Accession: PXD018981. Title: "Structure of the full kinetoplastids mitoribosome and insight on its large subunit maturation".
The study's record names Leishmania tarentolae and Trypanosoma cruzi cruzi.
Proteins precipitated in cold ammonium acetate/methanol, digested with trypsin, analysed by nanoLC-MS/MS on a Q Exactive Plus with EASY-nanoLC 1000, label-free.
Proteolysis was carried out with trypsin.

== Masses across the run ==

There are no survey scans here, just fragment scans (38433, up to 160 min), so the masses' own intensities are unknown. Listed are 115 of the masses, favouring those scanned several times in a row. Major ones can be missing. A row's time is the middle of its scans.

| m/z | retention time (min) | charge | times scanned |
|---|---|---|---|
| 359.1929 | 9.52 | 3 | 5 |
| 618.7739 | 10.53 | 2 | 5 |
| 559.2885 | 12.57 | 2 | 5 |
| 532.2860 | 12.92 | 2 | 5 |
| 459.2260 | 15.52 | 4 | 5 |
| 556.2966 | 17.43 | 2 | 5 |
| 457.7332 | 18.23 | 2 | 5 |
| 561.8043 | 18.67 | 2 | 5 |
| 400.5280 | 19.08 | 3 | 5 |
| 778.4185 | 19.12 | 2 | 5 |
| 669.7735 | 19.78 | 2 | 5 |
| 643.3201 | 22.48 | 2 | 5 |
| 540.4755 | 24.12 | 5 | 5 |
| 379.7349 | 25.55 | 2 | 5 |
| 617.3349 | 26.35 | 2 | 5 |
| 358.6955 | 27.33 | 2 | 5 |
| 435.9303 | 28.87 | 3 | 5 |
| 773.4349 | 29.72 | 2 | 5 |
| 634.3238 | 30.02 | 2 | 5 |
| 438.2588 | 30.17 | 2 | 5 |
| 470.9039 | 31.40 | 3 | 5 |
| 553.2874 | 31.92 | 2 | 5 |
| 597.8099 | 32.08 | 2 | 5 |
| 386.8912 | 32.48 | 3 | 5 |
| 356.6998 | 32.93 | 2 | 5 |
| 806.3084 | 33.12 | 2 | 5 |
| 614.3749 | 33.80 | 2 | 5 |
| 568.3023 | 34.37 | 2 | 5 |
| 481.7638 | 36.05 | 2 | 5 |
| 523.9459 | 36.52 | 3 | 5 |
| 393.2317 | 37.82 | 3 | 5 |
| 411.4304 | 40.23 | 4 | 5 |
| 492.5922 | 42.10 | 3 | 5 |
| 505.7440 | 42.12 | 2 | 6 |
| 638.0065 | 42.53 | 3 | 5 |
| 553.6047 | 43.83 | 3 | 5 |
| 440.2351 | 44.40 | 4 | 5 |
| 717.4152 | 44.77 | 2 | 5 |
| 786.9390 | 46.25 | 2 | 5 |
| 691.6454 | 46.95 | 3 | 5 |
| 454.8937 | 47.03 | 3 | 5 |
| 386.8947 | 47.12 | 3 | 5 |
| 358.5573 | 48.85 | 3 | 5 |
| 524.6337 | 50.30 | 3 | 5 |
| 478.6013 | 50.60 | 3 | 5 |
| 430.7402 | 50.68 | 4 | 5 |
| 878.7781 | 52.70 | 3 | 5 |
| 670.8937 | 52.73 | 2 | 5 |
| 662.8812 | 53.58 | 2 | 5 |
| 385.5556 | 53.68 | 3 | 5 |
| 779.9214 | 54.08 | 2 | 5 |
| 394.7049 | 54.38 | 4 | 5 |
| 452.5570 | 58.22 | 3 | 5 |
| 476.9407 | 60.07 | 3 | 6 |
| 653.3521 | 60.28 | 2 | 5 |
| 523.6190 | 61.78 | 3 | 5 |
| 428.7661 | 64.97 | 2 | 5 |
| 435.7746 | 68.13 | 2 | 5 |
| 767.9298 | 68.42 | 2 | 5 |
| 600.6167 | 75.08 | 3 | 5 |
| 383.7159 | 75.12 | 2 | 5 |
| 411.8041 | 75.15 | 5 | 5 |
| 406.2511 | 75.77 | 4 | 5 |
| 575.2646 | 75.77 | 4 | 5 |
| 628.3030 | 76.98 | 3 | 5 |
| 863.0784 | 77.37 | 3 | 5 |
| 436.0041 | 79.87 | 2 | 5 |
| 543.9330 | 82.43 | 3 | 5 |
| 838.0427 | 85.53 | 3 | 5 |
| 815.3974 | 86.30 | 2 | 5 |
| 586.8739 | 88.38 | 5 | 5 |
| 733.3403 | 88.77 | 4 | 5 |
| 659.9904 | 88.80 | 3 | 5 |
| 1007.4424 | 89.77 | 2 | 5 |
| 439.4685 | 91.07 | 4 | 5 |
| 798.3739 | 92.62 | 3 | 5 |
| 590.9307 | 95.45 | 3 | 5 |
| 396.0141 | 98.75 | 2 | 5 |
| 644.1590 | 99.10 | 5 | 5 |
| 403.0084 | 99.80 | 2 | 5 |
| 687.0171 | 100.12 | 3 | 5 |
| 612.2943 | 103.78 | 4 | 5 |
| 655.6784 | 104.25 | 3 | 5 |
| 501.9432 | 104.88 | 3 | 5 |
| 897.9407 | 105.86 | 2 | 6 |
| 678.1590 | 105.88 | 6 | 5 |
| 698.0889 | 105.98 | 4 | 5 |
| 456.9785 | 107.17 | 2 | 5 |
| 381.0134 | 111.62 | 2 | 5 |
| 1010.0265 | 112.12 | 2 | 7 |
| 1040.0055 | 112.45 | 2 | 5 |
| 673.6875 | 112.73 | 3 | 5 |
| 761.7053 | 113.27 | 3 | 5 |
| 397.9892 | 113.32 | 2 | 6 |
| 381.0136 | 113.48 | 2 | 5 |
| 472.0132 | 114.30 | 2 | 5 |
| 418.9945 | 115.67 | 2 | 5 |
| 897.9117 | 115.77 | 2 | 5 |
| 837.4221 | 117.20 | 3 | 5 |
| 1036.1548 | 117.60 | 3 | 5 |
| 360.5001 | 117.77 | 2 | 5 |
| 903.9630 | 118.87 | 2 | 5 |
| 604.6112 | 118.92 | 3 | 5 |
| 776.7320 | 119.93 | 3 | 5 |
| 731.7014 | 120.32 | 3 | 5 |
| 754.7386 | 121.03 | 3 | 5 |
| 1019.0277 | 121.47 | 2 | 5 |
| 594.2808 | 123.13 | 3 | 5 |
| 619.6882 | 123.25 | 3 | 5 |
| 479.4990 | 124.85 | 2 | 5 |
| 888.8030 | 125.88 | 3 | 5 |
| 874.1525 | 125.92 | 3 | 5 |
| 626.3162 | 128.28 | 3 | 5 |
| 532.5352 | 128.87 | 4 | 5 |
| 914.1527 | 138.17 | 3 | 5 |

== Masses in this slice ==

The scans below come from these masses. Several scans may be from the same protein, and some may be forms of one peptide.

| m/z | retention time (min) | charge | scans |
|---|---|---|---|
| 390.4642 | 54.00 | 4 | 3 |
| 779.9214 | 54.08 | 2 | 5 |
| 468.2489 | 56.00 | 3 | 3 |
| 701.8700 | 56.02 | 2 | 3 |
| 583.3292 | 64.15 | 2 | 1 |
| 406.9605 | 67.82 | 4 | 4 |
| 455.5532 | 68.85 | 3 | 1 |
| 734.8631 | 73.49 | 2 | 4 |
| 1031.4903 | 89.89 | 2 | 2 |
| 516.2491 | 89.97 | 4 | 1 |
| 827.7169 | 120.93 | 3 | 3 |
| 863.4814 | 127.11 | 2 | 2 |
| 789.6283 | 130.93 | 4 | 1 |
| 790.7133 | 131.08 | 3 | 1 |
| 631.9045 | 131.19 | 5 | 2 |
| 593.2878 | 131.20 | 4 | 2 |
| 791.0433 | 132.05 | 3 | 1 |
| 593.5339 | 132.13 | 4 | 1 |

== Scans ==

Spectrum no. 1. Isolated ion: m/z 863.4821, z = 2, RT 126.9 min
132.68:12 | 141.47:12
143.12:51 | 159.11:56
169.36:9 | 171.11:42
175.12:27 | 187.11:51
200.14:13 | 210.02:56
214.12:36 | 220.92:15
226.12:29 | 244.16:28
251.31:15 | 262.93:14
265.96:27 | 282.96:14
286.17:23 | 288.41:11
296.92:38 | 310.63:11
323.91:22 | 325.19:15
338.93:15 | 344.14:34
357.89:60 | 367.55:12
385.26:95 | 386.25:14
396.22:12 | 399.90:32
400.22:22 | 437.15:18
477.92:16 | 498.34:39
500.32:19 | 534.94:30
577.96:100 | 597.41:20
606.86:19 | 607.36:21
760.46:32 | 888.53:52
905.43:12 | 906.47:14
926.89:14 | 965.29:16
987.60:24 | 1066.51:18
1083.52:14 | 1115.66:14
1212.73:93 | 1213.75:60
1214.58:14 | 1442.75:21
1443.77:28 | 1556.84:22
Peptide call: AVIDDPQVQYVIPLR
How sure: firm, 99%
Other candidates: none
Source protein: Ubiquitin-like domain-containing protein (C3747_261g35, A0A2V2VP30, Trypanosoma cruzi)
Matched peaks: 175.12 y1, 385.26 y3, 498.34 y4, 597.41 y5, 760.46 y6, 888.53 y7, 987.60 y8, 1115.66 y9, 1212.73 y10, 606.86 y10(2+), 1442.75 y12, 171.11 b2, 143.12 a2, 325.19 internal PQV, 344.14 internal IDD, 607.36 y10(2+) 13C

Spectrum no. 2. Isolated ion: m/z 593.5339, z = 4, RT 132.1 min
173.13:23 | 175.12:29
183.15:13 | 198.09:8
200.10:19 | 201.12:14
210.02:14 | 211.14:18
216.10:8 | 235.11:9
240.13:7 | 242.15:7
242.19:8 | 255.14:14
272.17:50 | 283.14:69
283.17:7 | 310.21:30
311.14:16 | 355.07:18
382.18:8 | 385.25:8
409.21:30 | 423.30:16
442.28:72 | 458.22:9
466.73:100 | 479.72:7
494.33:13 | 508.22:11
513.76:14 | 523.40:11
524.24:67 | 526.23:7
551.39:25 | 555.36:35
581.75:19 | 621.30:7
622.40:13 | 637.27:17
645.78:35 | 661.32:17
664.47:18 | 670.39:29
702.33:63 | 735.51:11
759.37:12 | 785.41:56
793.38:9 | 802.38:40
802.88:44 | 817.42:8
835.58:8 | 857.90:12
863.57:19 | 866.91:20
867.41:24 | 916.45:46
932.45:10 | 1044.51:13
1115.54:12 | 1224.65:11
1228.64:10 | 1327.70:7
Peptide call: FYAGSLESILQDN[Deamidated]DRHYWR
How sure: firm, 99%
Other candidates: none
Source protein: Ubiquitin-like domain-containing protein (C3747_261g35, A0A2V2VP30, Trypanosoma cruzi)
Matched peaks: 175.12 y1, 661.32 y4, 817.42 y5, 409.21 y5(2+), 932.45 y6, 466.73 y6(2+), 524.24 y7(2+), 581.75 y8(2+), 645.78 y9(2+), 702.33 y10(2+), 802.38 y12(2+), 866.91 y13(2+), 311.14 b2, 382.18 b3, 526.23 b5, 637.27 y9-NH3(2+), 793.38 y12-H2O(2+), 857.90 y13-H2O(2+), 508.22 b5-H2O, 621.30 b6-H2O, 283.14 a2, 173.13 internal SL-CO, 198.09 internal AGS-H2O, 201.12 internal SL, 216.10 internal AGS, 235.11 internal YA, 242.15 internal LQ, 802.88 y12(2+) 13C, 867.41 y13(2+) 13C

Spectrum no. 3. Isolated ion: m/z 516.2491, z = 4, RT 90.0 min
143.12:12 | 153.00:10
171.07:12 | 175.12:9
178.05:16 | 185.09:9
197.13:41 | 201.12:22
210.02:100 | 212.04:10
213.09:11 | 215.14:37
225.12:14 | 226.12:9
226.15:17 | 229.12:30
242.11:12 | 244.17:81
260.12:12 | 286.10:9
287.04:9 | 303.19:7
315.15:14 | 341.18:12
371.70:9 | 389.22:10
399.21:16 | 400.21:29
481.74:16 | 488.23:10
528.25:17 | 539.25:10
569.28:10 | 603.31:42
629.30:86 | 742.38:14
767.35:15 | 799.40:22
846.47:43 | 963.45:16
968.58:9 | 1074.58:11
Peptide call: ELDPDKSLSDYGITEHSR
How sure: good, 90%
Other candidates: none
Source protein: Ubiquitin-like domain-containing protein (C3747_261g35, A0A2V2VP30, Trypanosoma cruzi)
Matched peaks: 175.12 y1, 399.21 y3, 528.25 y4, 629.30 y5, 315.15 y5(2+), 742.38 y6, 371.70 y6(2+), 799.40 y7, 400.21 y7(2+), 481.74 y8(2+), 539.25 y9(2+), 225.12 b2-H2O, 767.35 b7-H2O, 215.14 a2, 341.18 internal PDK

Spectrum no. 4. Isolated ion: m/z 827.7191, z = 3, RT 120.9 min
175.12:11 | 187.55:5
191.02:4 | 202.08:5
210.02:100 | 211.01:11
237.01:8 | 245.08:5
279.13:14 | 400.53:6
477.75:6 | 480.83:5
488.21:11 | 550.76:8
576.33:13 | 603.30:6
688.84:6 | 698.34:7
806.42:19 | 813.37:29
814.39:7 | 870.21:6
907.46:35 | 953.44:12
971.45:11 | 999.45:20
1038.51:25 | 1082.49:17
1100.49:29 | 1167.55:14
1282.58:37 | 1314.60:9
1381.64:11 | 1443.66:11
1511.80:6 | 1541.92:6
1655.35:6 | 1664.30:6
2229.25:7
Peptide call: DSERPLDWTVDEMTTEC[Carbamidomethyl]LKR
How sure: firm, 99%
Other candidates: none
Source protein: Ubiquitin-like domain-containing protein (C3747_261g35, A0A2V2VP30, Trypanosoma cruzi)
Matched peaks: 175.12 y1, 576.33 y4, 806.42 y6, 907.46 y7, 1038.51 y8, 1167.55 y9, 1282.58 y10, 1381.64 y11, 488.21 b4, 698.34 b6, 813.37 b7, 999.45 b8, 1100.49 b9, 550.76 b9(2+), 1314.60 b11, 1443.66 b12, 1082.49 b9-H2O, 971.45 a8, 245.08 internal DE

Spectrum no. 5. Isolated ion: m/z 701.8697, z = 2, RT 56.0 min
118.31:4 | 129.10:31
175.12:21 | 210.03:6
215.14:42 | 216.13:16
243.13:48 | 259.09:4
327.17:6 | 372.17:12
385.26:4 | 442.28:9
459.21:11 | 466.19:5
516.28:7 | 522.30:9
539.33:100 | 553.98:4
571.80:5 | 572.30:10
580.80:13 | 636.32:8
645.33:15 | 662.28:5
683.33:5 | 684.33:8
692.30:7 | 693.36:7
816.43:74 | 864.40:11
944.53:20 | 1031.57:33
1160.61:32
Peptide call: LEESKNYPGPIR
How sure: firm, 99%
Other candidates: none
Source protein: Ubiquitin-like domain-containing protein (C3747_261g35, A0A2V2VP30, Trypanosoma cruzi)
Matched peaks: 175.12 y1, 385.26 y3, 442.28 y4, 539.33 y5, 816.43 y7, 944.53 y8, 1031.57 y9, 516.28 y9(2+), 1160.61 y10, 580.80 y10(2+), 645.33 y11(2+), 243.13 b2, 372.17 b3, 459.21 b4, 864.40 b7, 522.30 y5-NH3, 571.80 y10-H2O(2+), 636.32 y11-H2O(2+), 683.33 b6-H2O, 684.33 b6-NH3, 215.14 a2, 693.36 p-NH3(2+), 216.13 internal SK, 259.09 internal EE

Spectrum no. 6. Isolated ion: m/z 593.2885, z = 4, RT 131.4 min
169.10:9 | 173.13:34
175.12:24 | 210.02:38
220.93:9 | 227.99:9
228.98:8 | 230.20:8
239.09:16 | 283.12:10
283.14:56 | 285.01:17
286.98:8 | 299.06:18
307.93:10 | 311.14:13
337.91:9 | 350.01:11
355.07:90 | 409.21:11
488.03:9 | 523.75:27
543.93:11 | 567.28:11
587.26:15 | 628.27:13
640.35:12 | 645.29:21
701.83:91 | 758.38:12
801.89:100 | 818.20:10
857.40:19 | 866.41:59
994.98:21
Relative to scan 2, the neutral mass is about 0.98 Da lighter. Shared peaks include scan 2's b2, y1 and y5(2+). Shifted by that mass, divided by the ion's charge: scan 2's y7(2+) to 523.75, y9(2+) to 645.29, y10(2+) to 701.83, y12(2+) to 801.89, y13(2+) to 866.41.
Peptide call: FYAGSLESILQDNDRHYWR
How sure: firm, 99%
Other candidates: none
Source protein: Ubiquitin-like domain-containing protein (C3747_261g35, A0A2V2VP30, Trypanosoma cruzi)
Matched peaks: 175.12 y1, 409.21 y5(2+), 523.75 y7(2+), 645.29 y9(2+), 701.83 y10(2+), 758.38 y11(2+), 801.89 y12(2+), 866.41 y13(2+), 994.98 y16(2+), 311.14 b2, 857.40 y13-H2O(2+), 283.14 a2

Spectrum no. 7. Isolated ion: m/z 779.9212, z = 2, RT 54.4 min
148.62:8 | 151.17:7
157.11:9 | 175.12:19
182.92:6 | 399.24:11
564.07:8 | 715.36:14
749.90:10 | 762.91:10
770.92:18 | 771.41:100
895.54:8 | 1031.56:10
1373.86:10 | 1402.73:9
Against scan 5, the neutral mass is about 156.10 Da heavier. Recurring here: that scan's y1 and y9. Shifted by that mass: that scan's b2 to 399.24 (b3 here).
Peptide call: RLEESKNYPGPIR
How sure: good, 90%
Other candidates: none
Source protein: Ubiquitin-like domain-containing protein (C3747_261g35, A0A2V2VP30, Trypanosoma cruzi)
Matched peaks: 175.12 y1, 1031.56 y9, 1402.73 y12, 399.24 b3, 157.11 y1-H2O, 770.92 p-H2O(2+), 771.41 p-NH3(2+)

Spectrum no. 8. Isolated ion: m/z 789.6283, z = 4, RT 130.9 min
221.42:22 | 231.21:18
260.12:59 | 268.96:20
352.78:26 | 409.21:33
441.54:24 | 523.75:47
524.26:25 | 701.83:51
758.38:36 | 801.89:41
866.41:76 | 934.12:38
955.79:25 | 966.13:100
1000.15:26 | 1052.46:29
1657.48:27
Relative to scan 6, this peptide measures about 785.36 Da heavier. Shared peaks include scan 6's y5(2+), y7(2+), y10(2+), y11(2+), y12(2+) and y13(2+).
Peptide call: SATPGDTRFYAGSLESILQDNDRHYWR
How sure: good, 90%
Other candidates: none
Source protein: Ubiquitin-like domain-containing protein (C3747_261g35, A0A2V2VP30, Trypanosoma cruzi)
Matched peaks: 524.26 y3, 409.21 y5(2+), 523.75 y7(2+), 701.83 y10(2+), 758.38 y11(2+), 801.89 y12(2+), 866.41 y13(2+), 966.13 y24(3+), 260.12 b3

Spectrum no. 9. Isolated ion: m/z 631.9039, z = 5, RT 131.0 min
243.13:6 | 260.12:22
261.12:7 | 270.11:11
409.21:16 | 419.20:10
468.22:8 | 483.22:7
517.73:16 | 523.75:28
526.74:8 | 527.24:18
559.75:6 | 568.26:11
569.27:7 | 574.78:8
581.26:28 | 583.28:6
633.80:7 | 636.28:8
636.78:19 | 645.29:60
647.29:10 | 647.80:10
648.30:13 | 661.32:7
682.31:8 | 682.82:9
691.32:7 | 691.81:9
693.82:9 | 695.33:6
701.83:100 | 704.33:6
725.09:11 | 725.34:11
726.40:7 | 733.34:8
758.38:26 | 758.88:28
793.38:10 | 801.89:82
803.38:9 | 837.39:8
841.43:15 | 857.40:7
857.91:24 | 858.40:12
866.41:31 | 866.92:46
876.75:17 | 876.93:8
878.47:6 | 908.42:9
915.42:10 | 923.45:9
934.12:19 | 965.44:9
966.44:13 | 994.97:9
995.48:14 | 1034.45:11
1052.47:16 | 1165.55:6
Same neutral mass as scan 8, in a different charge state and at about the same time. Shared peaks include scan 8's b3, y5(2+), y7(2+), y10(2+), y11(2+), y12(2+) and y13(2+).
Peptide call: SATPGDTRFYAGSLESILQDNDRHYWR
How sure: good, 90%
Other candidates: none
Source protein: Ubiquitin-like domain-containing protein (C3747_261g35, A0A2V2VP30, Trypanosoma cruzi)
Matched peaks: 661.32 y4, 409.21 y5(2+), 523.75 y7(2+), 581.26 y8(2+), 645.29 y9(2+), 701.83 y10(2+), 468.22 y10(3+), 758.38 y11(2+), 801.89 y12(2+), 866.41 y13(2+), 994.97 y16(2+), 260.12 b3, 636.28 y9-H2O(2+), 636.78 y9-NH3(2+), 793.38 y12-NH3(2+), 857.40 y13-H2O(2+), 857.91 y13-NH3(2+), 915.42 b9-H2O, 647.29 b13-H2O(2+), 704.33 b14-NH3(2+), 243.13 internal LE, 270.11 internal PGD, 758.88 y11(2+) 13C, 866.92 y13(2+) 13C, 995.48 y16(2+) 13C

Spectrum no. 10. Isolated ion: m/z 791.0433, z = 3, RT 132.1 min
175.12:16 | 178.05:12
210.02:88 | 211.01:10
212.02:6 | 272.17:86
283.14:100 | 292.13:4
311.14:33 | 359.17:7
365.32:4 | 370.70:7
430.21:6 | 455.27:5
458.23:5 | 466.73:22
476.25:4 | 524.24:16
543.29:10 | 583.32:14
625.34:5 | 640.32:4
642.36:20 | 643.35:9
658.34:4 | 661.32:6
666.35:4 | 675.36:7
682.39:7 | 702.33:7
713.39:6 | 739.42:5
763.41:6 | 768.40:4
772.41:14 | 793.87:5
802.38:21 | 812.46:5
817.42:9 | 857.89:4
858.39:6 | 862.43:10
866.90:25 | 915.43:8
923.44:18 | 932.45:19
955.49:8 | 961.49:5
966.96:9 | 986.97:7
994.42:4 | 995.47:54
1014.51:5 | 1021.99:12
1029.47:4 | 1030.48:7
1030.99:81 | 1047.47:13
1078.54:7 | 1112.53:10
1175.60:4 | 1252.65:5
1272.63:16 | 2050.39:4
The same neutral mass as scan 2, at another charge and at about the same time. The peaks in common include that scan's y4, y5, y6, y6(2+), y7(2+), y10(2+), y12(2+) and y13(2+).
Peptide call: FYAGSLESILQDN[Deamidated]DRHYWR
How sure: firm, 99%
Other candidates: none
Source protein: Ubiquitin-like domain-containing protein (C3747_261g35, A0A2V2VP30, Trypanosoma cruzi)
Matched peaks: 175.12 y1, 661.32 y4, 817.42 y5, 932.45 y6, 466.73 y6(2+), 1047.47 y7, 524.24 y7(2+), 702.33 y10(2+), 802.38 y12(2+), 866.90 y13(2+), 923.44 y14(2+), 966.96 y15(2+), 995.47 y16(2+), 1030.99 y17(2+), 1112.53 y18(2+), 311.14 b2, 915.43 y6-NH3, 1029.47 y7-H2O, 793.87 y12-NH3(2+), 857.89 y13-H2O(2+), 858.39 y13-NH3(2+), 986.97 y16-NH3(2+), 1021.99 y17-H2O(2+), 283.14 a2, 292.13 internal YAG

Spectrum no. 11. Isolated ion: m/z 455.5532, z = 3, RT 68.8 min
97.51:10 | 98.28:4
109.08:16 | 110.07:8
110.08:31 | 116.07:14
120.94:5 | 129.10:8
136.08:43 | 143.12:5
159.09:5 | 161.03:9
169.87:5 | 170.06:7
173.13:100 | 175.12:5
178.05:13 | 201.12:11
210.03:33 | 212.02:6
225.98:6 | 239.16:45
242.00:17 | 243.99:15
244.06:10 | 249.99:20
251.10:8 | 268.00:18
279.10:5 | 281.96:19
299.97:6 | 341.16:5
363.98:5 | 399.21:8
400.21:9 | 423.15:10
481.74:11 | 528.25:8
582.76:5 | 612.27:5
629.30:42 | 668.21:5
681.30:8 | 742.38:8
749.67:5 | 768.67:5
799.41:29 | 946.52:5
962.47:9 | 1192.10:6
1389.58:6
Compared with scan 3, the neutral mass is about 697.33 Da lighter. Recurring here: scan 3's y1, y3, y4, y5, y6, y7, y7(2+) and y8(2+).
Peptide call: SLSDYGITEHSR
How sure: firm, 99%
Other candidates: none
Source protein: Ubiquitin-like domain-containing protein (C3747_261g35, A0A2V2VP30, Trypanosoma cruzi)
Matched peaks: 175.12 y1, 399.21 y3, 528.25 y4, 629.30 y5, 742.38 y6, 799.41 y7, 400.21 y7(2+), 962.47 y8, 481.74 y8(2+), 582.76 y10(2+), 201.12 b2, 612.27 y5-NH3, 173.13 a2, 251.10 internal DY-CO, 279.10 internal DY, 423.15 internal SDYG, 110.07 imm. H, 136.08 imm. Y

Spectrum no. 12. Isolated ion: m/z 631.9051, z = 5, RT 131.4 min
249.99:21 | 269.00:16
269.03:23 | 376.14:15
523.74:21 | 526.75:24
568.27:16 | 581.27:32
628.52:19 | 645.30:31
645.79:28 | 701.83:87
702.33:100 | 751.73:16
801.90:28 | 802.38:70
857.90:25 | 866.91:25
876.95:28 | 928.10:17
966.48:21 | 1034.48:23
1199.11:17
Same precursor as scan 9 and at about the same time. The peaks in common include that scan's y8(2+), y9(2+), y10(2+) and y12(2+).
Peptide call: SATPGDTRFYAGSLESILQDNDRHYWR
How sure: tentative, 60%
Other candidates: other, tentative, 40%
Source protein: Ubiquitin-like domain-containing protein (C3747_261g35, A0A2V2VP30, Trypanosoma cruzi), if the peptide is right
Matched peaks: 581.27 y8(2+), 645.30 y9(2+), 701.83 y10(2+), 801.90 y12(2+), 966.48 y15(2+), 857.90 y13-NH3(2+), 702.33 y10(2+) 13C

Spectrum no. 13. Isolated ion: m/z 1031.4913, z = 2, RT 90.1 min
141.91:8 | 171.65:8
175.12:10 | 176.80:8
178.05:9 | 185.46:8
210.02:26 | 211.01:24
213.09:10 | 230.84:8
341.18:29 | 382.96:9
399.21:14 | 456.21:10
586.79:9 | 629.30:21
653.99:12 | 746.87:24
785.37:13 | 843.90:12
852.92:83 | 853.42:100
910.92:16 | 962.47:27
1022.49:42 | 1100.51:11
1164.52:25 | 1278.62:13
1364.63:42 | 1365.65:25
The same neutral mass as scan 3, in a different charge state and at about the same time. Shared peaks include that scan's y1, y3 and y5.
Peptide call: ELDPDKSLSDYGITEHSR
How sure: firm, 99%
Other candidates: none
Source protein: Ubiquitin-like domain-containing protein (C3747_261g35, A0A2V2VP30, Trypanosoma cruzi)
Matched peaks: 175.12 y1, 399.21 y3, 629.30 y5, 962.47 y8, 1164.52 y10, 1364.63 y12, 746.87 y13(2+), 852.92 y15(2+), 785.37 b7, 1100.51 b10, 843.90 y15-H2O(2+), 1022.49 p-H2O(2+), 213.09 internal DP, 341.18 internal PDK, 456.21 internal DPDK, 853.42 y15(2+) 13C

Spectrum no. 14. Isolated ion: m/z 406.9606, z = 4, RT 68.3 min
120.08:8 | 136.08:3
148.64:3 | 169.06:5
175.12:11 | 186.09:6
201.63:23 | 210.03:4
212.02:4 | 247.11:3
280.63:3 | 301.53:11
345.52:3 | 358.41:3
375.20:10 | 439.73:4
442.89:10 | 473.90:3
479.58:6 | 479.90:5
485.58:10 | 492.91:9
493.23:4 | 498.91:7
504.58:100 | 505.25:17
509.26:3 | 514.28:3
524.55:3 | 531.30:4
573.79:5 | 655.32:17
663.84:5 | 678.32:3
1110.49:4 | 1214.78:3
Peptide call: LGQYEREAFEARR
How sure: firm, 99%
Other candidates: none
Source protein: Ubiquitin-like domain-containing protein (C3747_261g35, A0A2V2VP30, Trypanosoma cruzi)
Matched peaks: 175.12 y1, 201.63 y3(2+), 531.30 y4, 375.20 y6(2+), 439.73 y7(2+), 345.52 y8(3+), 442.89 y10(3+), 485.58 y11(3+), 504.58 y12(3+), 509.26 y8-NH3(2+), 573.79 y9-NH3(2+), 186.09 internal GQ, 120.08 imm. F, 136.08 imm. Y

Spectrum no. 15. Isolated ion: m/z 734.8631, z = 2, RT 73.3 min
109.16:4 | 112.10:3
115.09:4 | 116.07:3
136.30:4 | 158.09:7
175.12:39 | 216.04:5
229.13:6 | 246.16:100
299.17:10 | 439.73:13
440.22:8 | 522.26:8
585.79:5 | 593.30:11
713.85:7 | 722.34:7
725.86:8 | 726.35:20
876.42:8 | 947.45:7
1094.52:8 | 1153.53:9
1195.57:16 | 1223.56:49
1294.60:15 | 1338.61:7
Peptide call: LGQYEREAFEAR
How sure: firm, 99%
Other candidates: none
Source protein: Ubiquitin-like domain-containing protein (C3747_261g35, A0A2V2VP30, Trypanosoma cruzi)
Matched peaks: 175.12 y1, 246.16 y2, 522.26 y4, 593.30 y5, 722.34 y6, 439.73 y7(2+), 585.79 y9(2+), 299.17 b3, 876.42 b7, 947.45 b8, 1094.52 b9, 1223.56 b10, 1294.60 b11, 158.09 y1-NH3, 229.13 y2-NH3, 1153.53 y9-NH3, 1338.61 y11-NH3, 1195.57 a10, 725.86 p-H2O(2+), 726.35 p-NH3(2+)

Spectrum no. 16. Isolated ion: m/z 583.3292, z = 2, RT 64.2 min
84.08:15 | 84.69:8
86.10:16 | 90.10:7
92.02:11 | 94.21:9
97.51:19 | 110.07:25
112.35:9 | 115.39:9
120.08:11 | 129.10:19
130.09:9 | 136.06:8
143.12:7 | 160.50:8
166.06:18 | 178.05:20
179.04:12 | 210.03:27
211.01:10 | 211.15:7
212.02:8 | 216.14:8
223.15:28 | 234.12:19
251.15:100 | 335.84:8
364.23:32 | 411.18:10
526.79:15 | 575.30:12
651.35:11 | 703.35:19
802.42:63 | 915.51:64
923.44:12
Peptide call: LHIVQTMAPR
How sure: firm, 99%
Other candidates: none
Source protein: Ubiquitin-like domain-containing protein (C3747_261g35, A0A2V2VP30, Trypanosoma cruzi)
Matched peaks: 575.30 y5, 703.35 y6, 802.42 y7, 915.51 y8, 526.79 y9(2+), 251.15 b2, 364.23 b3, 223.15 a2, 86.10 imm. L/I, 110.07 imm. H

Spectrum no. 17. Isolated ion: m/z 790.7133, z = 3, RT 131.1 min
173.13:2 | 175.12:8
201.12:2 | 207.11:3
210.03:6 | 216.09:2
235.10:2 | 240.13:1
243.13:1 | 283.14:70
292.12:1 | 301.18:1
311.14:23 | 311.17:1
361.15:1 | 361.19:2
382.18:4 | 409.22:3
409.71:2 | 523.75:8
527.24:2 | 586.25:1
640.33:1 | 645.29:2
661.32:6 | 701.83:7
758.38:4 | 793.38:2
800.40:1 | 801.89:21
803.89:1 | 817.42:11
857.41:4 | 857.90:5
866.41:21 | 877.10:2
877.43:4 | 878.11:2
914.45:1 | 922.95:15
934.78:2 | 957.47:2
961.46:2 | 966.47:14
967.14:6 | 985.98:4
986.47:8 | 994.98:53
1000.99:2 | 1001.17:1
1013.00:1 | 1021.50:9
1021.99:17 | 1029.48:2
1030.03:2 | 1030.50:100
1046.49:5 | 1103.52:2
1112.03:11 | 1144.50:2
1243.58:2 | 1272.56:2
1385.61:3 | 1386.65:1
The same neutral mass as scan 6, at another charge and at about the same time. Recurring here: that scan's y5(2+), y7(2+), y9(2+), y10(2+), y11(2+), y12(2+), y13(2+) and y16(2+).
Peptide call: FYAGSLESILQDNDRHYWR
How sure: firm, 99%
Other candidates: none
Source protein: Ubiquitin-like domain-containing protein (C3747_261g35, A0A2V2VP30, Trypanosoma cruzi)
Matched peaks: 175.12 y1, 361.19 y2, 661.32 y4, 817.42 y5, 409.22 y5(2+), 1046.49 y7, 523.75 y7(2+), 645.29 y9(2+), 701.83 y10(2+), 758.38 y11(2+), 801.89 y12(2+), 866.41 y13(2+), 922.95 y14(2+), 966.47 y15(2+), 994.98 y16(2+), 1030.50 y17(2+), 1112.03 y18(2+), 311.14 b2, 382.18 b3, 800.40 y5-NH3, 1144.50 y8-NH3, 1272.56 y9-NH3, 793.38 y12-NH3(2+), 857.41 y13-H2O(2+), 857.90 y13-NH3(2+), 957.47 y15-H2O(2+), 985.98 y16-H2O(2+), 986.47 y16-NH3(2+), 1021.50 y17-H2O(2+), 1021.99 y17-NH3(2+), 1103.52 y18-NH3(2+), 283.14 a2, 243.13 internal LE

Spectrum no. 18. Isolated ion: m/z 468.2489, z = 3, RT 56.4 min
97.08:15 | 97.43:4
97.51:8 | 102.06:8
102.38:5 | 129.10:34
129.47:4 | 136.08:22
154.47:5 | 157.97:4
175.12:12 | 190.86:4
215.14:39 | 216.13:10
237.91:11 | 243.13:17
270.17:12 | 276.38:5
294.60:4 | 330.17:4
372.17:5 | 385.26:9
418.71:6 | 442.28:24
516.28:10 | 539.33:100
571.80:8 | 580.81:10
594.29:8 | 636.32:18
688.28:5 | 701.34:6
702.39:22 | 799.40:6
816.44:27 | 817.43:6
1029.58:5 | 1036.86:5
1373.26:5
The same neutral mass as scan 5, in a different charge state and at about the same time. Shared peaks include that scan's b3, y1, y3, y4, y5, y7, y9(2+) and y10(2+).
Peptide call: LEESKNYPGPIR
How sure: firm, 99%
Other candidates: none
Source protein: Ubiquitin-like domain-containing protein (C3747_261g35, A0A2V2VP30, Trypanosoma cruzi)
Matched peaks: 175.12 y1, 385.26 y3, 442.28 y4, 539.33 y5, 270.17 y5(2+), 702.39 y6, 816.44 y7, 516.28 y9(2+), 580.81 y10(2+), 243.13 b2, 372.17 b3, 701.34 b6, 799.40 y7-NH3, 571.80 y10-H2O(2+), 636.32 y11-H2O(2+), 215.14 a2, 216.13 internal SK, 330.17 internal SKN, 102.06 imm. E, 136.08 imm. Y

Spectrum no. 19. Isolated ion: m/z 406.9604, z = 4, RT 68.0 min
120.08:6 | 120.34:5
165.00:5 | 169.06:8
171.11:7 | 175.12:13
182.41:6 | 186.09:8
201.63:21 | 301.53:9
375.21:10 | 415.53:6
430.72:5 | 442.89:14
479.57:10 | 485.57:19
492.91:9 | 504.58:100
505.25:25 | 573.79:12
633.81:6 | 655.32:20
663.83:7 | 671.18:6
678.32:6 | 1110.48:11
Same precursor as scan 14 and at about the same time. The peaks in common include that scan's y1, y3(2+), y6(2+), y10(3+), y11(3+) and y12(3+).
Peptide call: LGQYEREAFEARR
How sure: firm, 99%
Other candidates: none
Source protein: Ubiquitin-like domain-containing protein (C3747_261g35, A0A2V2VP30, Trypanosoma cruzi)
Matched peaks: 175.12 y1, 201.63 y3(2+), 375.21 y6(2+), 663.83 y10(2+), 442.89 y10(3+), 485.57 y11(3+), 504.58 y12(3+), 171.11 b2, 430.72 y7-H2O(2+), 573.79 y9-NH3(2+), 655.32 y10-NH3(2+), 186.09 internal GQ, 120.08 imm. F

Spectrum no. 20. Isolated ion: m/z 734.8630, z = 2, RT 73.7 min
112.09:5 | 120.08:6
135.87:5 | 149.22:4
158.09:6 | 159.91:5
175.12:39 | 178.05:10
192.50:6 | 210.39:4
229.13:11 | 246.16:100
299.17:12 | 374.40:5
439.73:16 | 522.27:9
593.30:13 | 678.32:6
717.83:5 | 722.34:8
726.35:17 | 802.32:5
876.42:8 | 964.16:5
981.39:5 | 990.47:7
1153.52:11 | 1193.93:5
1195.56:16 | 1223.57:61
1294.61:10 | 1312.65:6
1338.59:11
Same precursor as scan 15 and at about the same time. Recurring here: scan 15's b10, b11, y1, y2, y4, y5, y6 and y7(2+).
Peptide call: LGQYEREAFEAR
How sure: firm, 99%
Other candidates: none
Source protein: Ubiquitin-like domain-containing protein (C3747_261g35, A0A2V2VP30, Trypanosoma cruzi)
Matched peaks: 175.12 y1, 246.16 y2, 522.27 y4, 593.30 y5, 722.34 y6, 439.73 y7(2+), 678.32 y11(2+), 299.17 b3, 876.42 b7, 1223.57 b10, 1294.61 b11, 158.09 y1-NH3, 229.13 y2-NH3, 990.47 y8-NH3, 1153.52 y9-NH3, 726.35 p-NH3(2+), 112.09 imm. R-NH3, 120.08 imm. F

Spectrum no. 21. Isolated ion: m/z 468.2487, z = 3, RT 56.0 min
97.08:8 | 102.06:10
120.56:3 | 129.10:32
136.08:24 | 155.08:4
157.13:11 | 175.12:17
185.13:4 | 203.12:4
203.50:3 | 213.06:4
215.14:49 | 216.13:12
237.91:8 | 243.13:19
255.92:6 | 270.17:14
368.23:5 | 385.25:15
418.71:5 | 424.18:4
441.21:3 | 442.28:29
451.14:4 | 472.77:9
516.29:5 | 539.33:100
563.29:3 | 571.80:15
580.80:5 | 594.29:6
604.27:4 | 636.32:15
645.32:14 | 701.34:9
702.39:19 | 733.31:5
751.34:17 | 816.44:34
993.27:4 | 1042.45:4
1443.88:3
Same neutral mass as scan 5, in a different charge state and at about the same time. The peaks in common include that scan's y1, y3, y4, y5, y7, y9(2+), y10(2+) and y11(2+).
Peptide call: LEESKNYPGPIR
How sure: firm, 99%
Other candidates: none
Source protein: Ubiquitin-like domain-containing protein (C3747_261g35, A0A2V2VP30, Trypanosoma cruzi)
Matched peaks: 175.12 y1, 385.25 y3, 442.28 y4, 539.33 y5, 270.17 y5(2+), 702.39 y6, 816.44 y7, 472.77 y8(2+), 516.29 y9(2+), 580.80 y10(2+), 645.32 y11(2+), 243.13 b2, 701.34 b6, 368.23 y3-NH3, 571.80 y10-H2O(2+), 636.32 y11-H2O(2+), 215.14 a2, 155.08 internal PG, 216.13 internal SK, 102.06 imm. E, 136.08 imm. Y

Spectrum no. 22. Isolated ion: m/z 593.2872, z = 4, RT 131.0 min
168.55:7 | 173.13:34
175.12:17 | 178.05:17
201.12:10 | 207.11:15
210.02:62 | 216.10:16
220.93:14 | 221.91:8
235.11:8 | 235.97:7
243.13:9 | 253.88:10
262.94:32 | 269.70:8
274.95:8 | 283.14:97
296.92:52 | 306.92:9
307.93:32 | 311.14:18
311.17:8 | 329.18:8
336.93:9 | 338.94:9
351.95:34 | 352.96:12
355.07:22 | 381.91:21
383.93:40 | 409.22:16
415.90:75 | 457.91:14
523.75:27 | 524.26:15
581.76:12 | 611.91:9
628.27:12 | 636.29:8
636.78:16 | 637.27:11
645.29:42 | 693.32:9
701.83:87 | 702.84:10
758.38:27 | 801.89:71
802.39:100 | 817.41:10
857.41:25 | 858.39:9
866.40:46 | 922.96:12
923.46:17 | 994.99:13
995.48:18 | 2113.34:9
The same neutral mass as scan 17, at another charge and at about the same time. Recurring here: scan 17's y7(2+), y9(2+), y10(2+), y11(2+), y12(2+), y13(2+), y14(2+) and y16(2+).
Peptide call: FYAGSLESILQDNDRHYWR
How sure: firm, 99%
Other candidates: none
Source protein: Ubiquitin-like domain-containing protein (C3747_261g35, A0A2V2VP30, Trypanosoma cruzi)
Matched peaks: 175.12 y1, 524.26 y3, 817.41 y5, 409.22 y5(2+), 523.75 y7(2+), 645.29 y9(2+), 701.83 y10(2+), 758.38 y11(2+), 801.89 y12(2+), 866.40 y13(2+), 922.96 y14(2+), 994.99 y16(2+), 311.14 b2, 636.29 y9-H2O(2+), 636.78 y9-NH3(2+), 693.32 y10-NH3(2+), 857.41 y13-H2O(2+), 283.14 a2, 173.13 internal SL-CO, 201.12 internal SL, 207.11 internal YA-CO, 216.10 internal AGS, 235.11 internal YA, 243.13 internal LE, 329.18 internal AGSL, 802.39 y12(2+) 13C, 923.46 y14(2+) 13C

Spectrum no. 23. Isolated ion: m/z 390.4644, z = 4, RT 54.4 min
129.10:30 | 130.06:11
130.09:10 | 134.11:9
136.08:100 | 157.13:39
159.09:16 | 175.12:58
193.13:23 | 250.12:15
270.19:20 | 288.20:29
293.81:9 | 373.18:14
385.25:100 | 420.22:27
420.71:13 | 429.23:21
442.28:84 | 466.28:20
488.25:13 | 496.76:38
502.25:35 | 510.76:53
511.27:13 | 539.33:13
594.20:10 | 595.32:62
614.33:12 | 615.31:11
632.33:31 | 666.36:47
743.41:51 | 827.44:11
Compared with scan 18, this peptide measures about 156.10 Da heavier. Recurring here: that scan's y1, y3, y4 and y5.
Peptide call: RLEESKNYPGPIR
How sure: firm, 99%
Other candidates: none
Source protein: Ubiquitin-like domain-containing protein (C3747_261g35, A0A2V2VP30, Trypanosoma cruzi)
Matched peaks: 175.12 y1, 288.20 y2, 385.25 y3, 193.13 y3(2+), 442.28 y4, 539.33 y5, 270.19 b2, 615.31 b5, 743.41 b6, 429.23 b7(2+), 510.76 b8(2+), 420.22 b7-H2O(2+), 420.71 b7-NH3(2+), 502.25 b8-NH3(2+), 136.08 imm. Y

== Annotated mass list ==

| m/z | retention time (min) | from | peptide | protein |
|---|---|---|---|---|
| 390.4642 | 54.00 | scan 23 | RLEESKNYPGPIR | Ubiquitin-like domain-containing protein (A0A2V2VP30) |
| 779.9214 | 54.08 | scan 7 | RLEESKNYPGPIR | Ubiquitin-like domain-containing protein (A0A2V2VP30) |
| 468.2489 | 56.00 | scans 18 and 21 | LEESKNYPGPIR | Ubiquitin-like domain-containing protein (A0A2V2VP30) |
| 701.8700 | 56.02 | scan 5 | LEESKNYPGPIR | Ubiquitin-like domain-containing protein (A0A2V2VP30) |
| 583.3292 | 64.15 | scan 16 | LHIVQTMAPR | Ubiquitin-like domain-containing protein (A0A2V2VP30) |
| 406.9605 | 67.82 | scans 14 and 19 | LGQYEREAFEARR | Ubiquitin-like domain-containing protein (A0A2V2VP30) |
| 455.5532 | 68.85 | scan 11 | SLSDYGITEHSR | Ubiquitin-like domain-containing protein (A0A2V2VP30) |
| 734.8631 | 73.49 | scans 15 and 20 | LGQYEREAFEAR | Ubiquitin-like domain-containing protein (A0A2V2VP30) |
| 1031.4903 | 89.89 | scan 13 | ELDPDKSLSDYGITEHSR | Ubiquitin-like domain-containing protein (A0A2V2VP30) |
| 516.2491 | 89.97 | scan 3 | ELDPDKSLSDYGITEHSR | Ubiquitin-like domain-containing protein (A0A2V2VP30) |
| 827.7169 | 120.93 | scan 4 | DSERPLDWTVDEMTTEC[Carbamidomethyl]LKR | Ubiquitin-like domain-containing protein (A0A2V2VP30) |
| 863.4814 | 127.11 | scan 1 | AVIDDPQVQYVIPLR | Ubiquitin-like domain-containing protein (A0A2V2VP30) |
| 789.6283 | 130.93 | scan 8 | SATPGDTRFYAGSLESILQDNDRHYWR | Ubiquitin-like domain-containing protein (A0A2V2VP30) |
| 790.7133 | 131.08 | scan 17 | FYAGSLESILQDNDRHYWR | Ubiquitin-like domain-containing protein (A0A2V2VP30) |
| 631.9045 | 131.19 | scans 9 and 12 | SATPGDTRFYAGSLESILQDNDRHYWR | Ubiquitin-like domain-containing protein (A0A2V2VP30) |
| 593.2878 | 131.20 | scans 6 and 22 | FYAGSLESILQDNDRHYWR | Ubiquitin-like domain-containing protein (A0A2V2VP30) |
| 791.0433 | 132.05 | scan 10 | FYAGSLESILQDN[Deamidated]DRHYWR | Ubiquitin-like domain-containing protein (A0A2V2VP30) |
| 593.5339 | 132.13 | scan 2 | FYAGSLESILQDN[Deamidated]DRHYWR | Ubiquitin-like domain-containing protein (A0A2V2VP30) |

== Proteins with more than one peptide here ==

- Scans 1, 2, 3, 4, 5, 6, 7, 8, 9, 10, 11, 13, 14, 15, 16, 17, 18, 19, 20, 21, 22 and 23: 11 peptides of Ubiquitin-like domain-containing protein (C3747_261g35, A0A2V2VP30, Trypanosoma cruzi). These scans cover residues 23-90, 107-116, 149-166 and 180-199 of its 237 residues. Scan 12 may belong here too.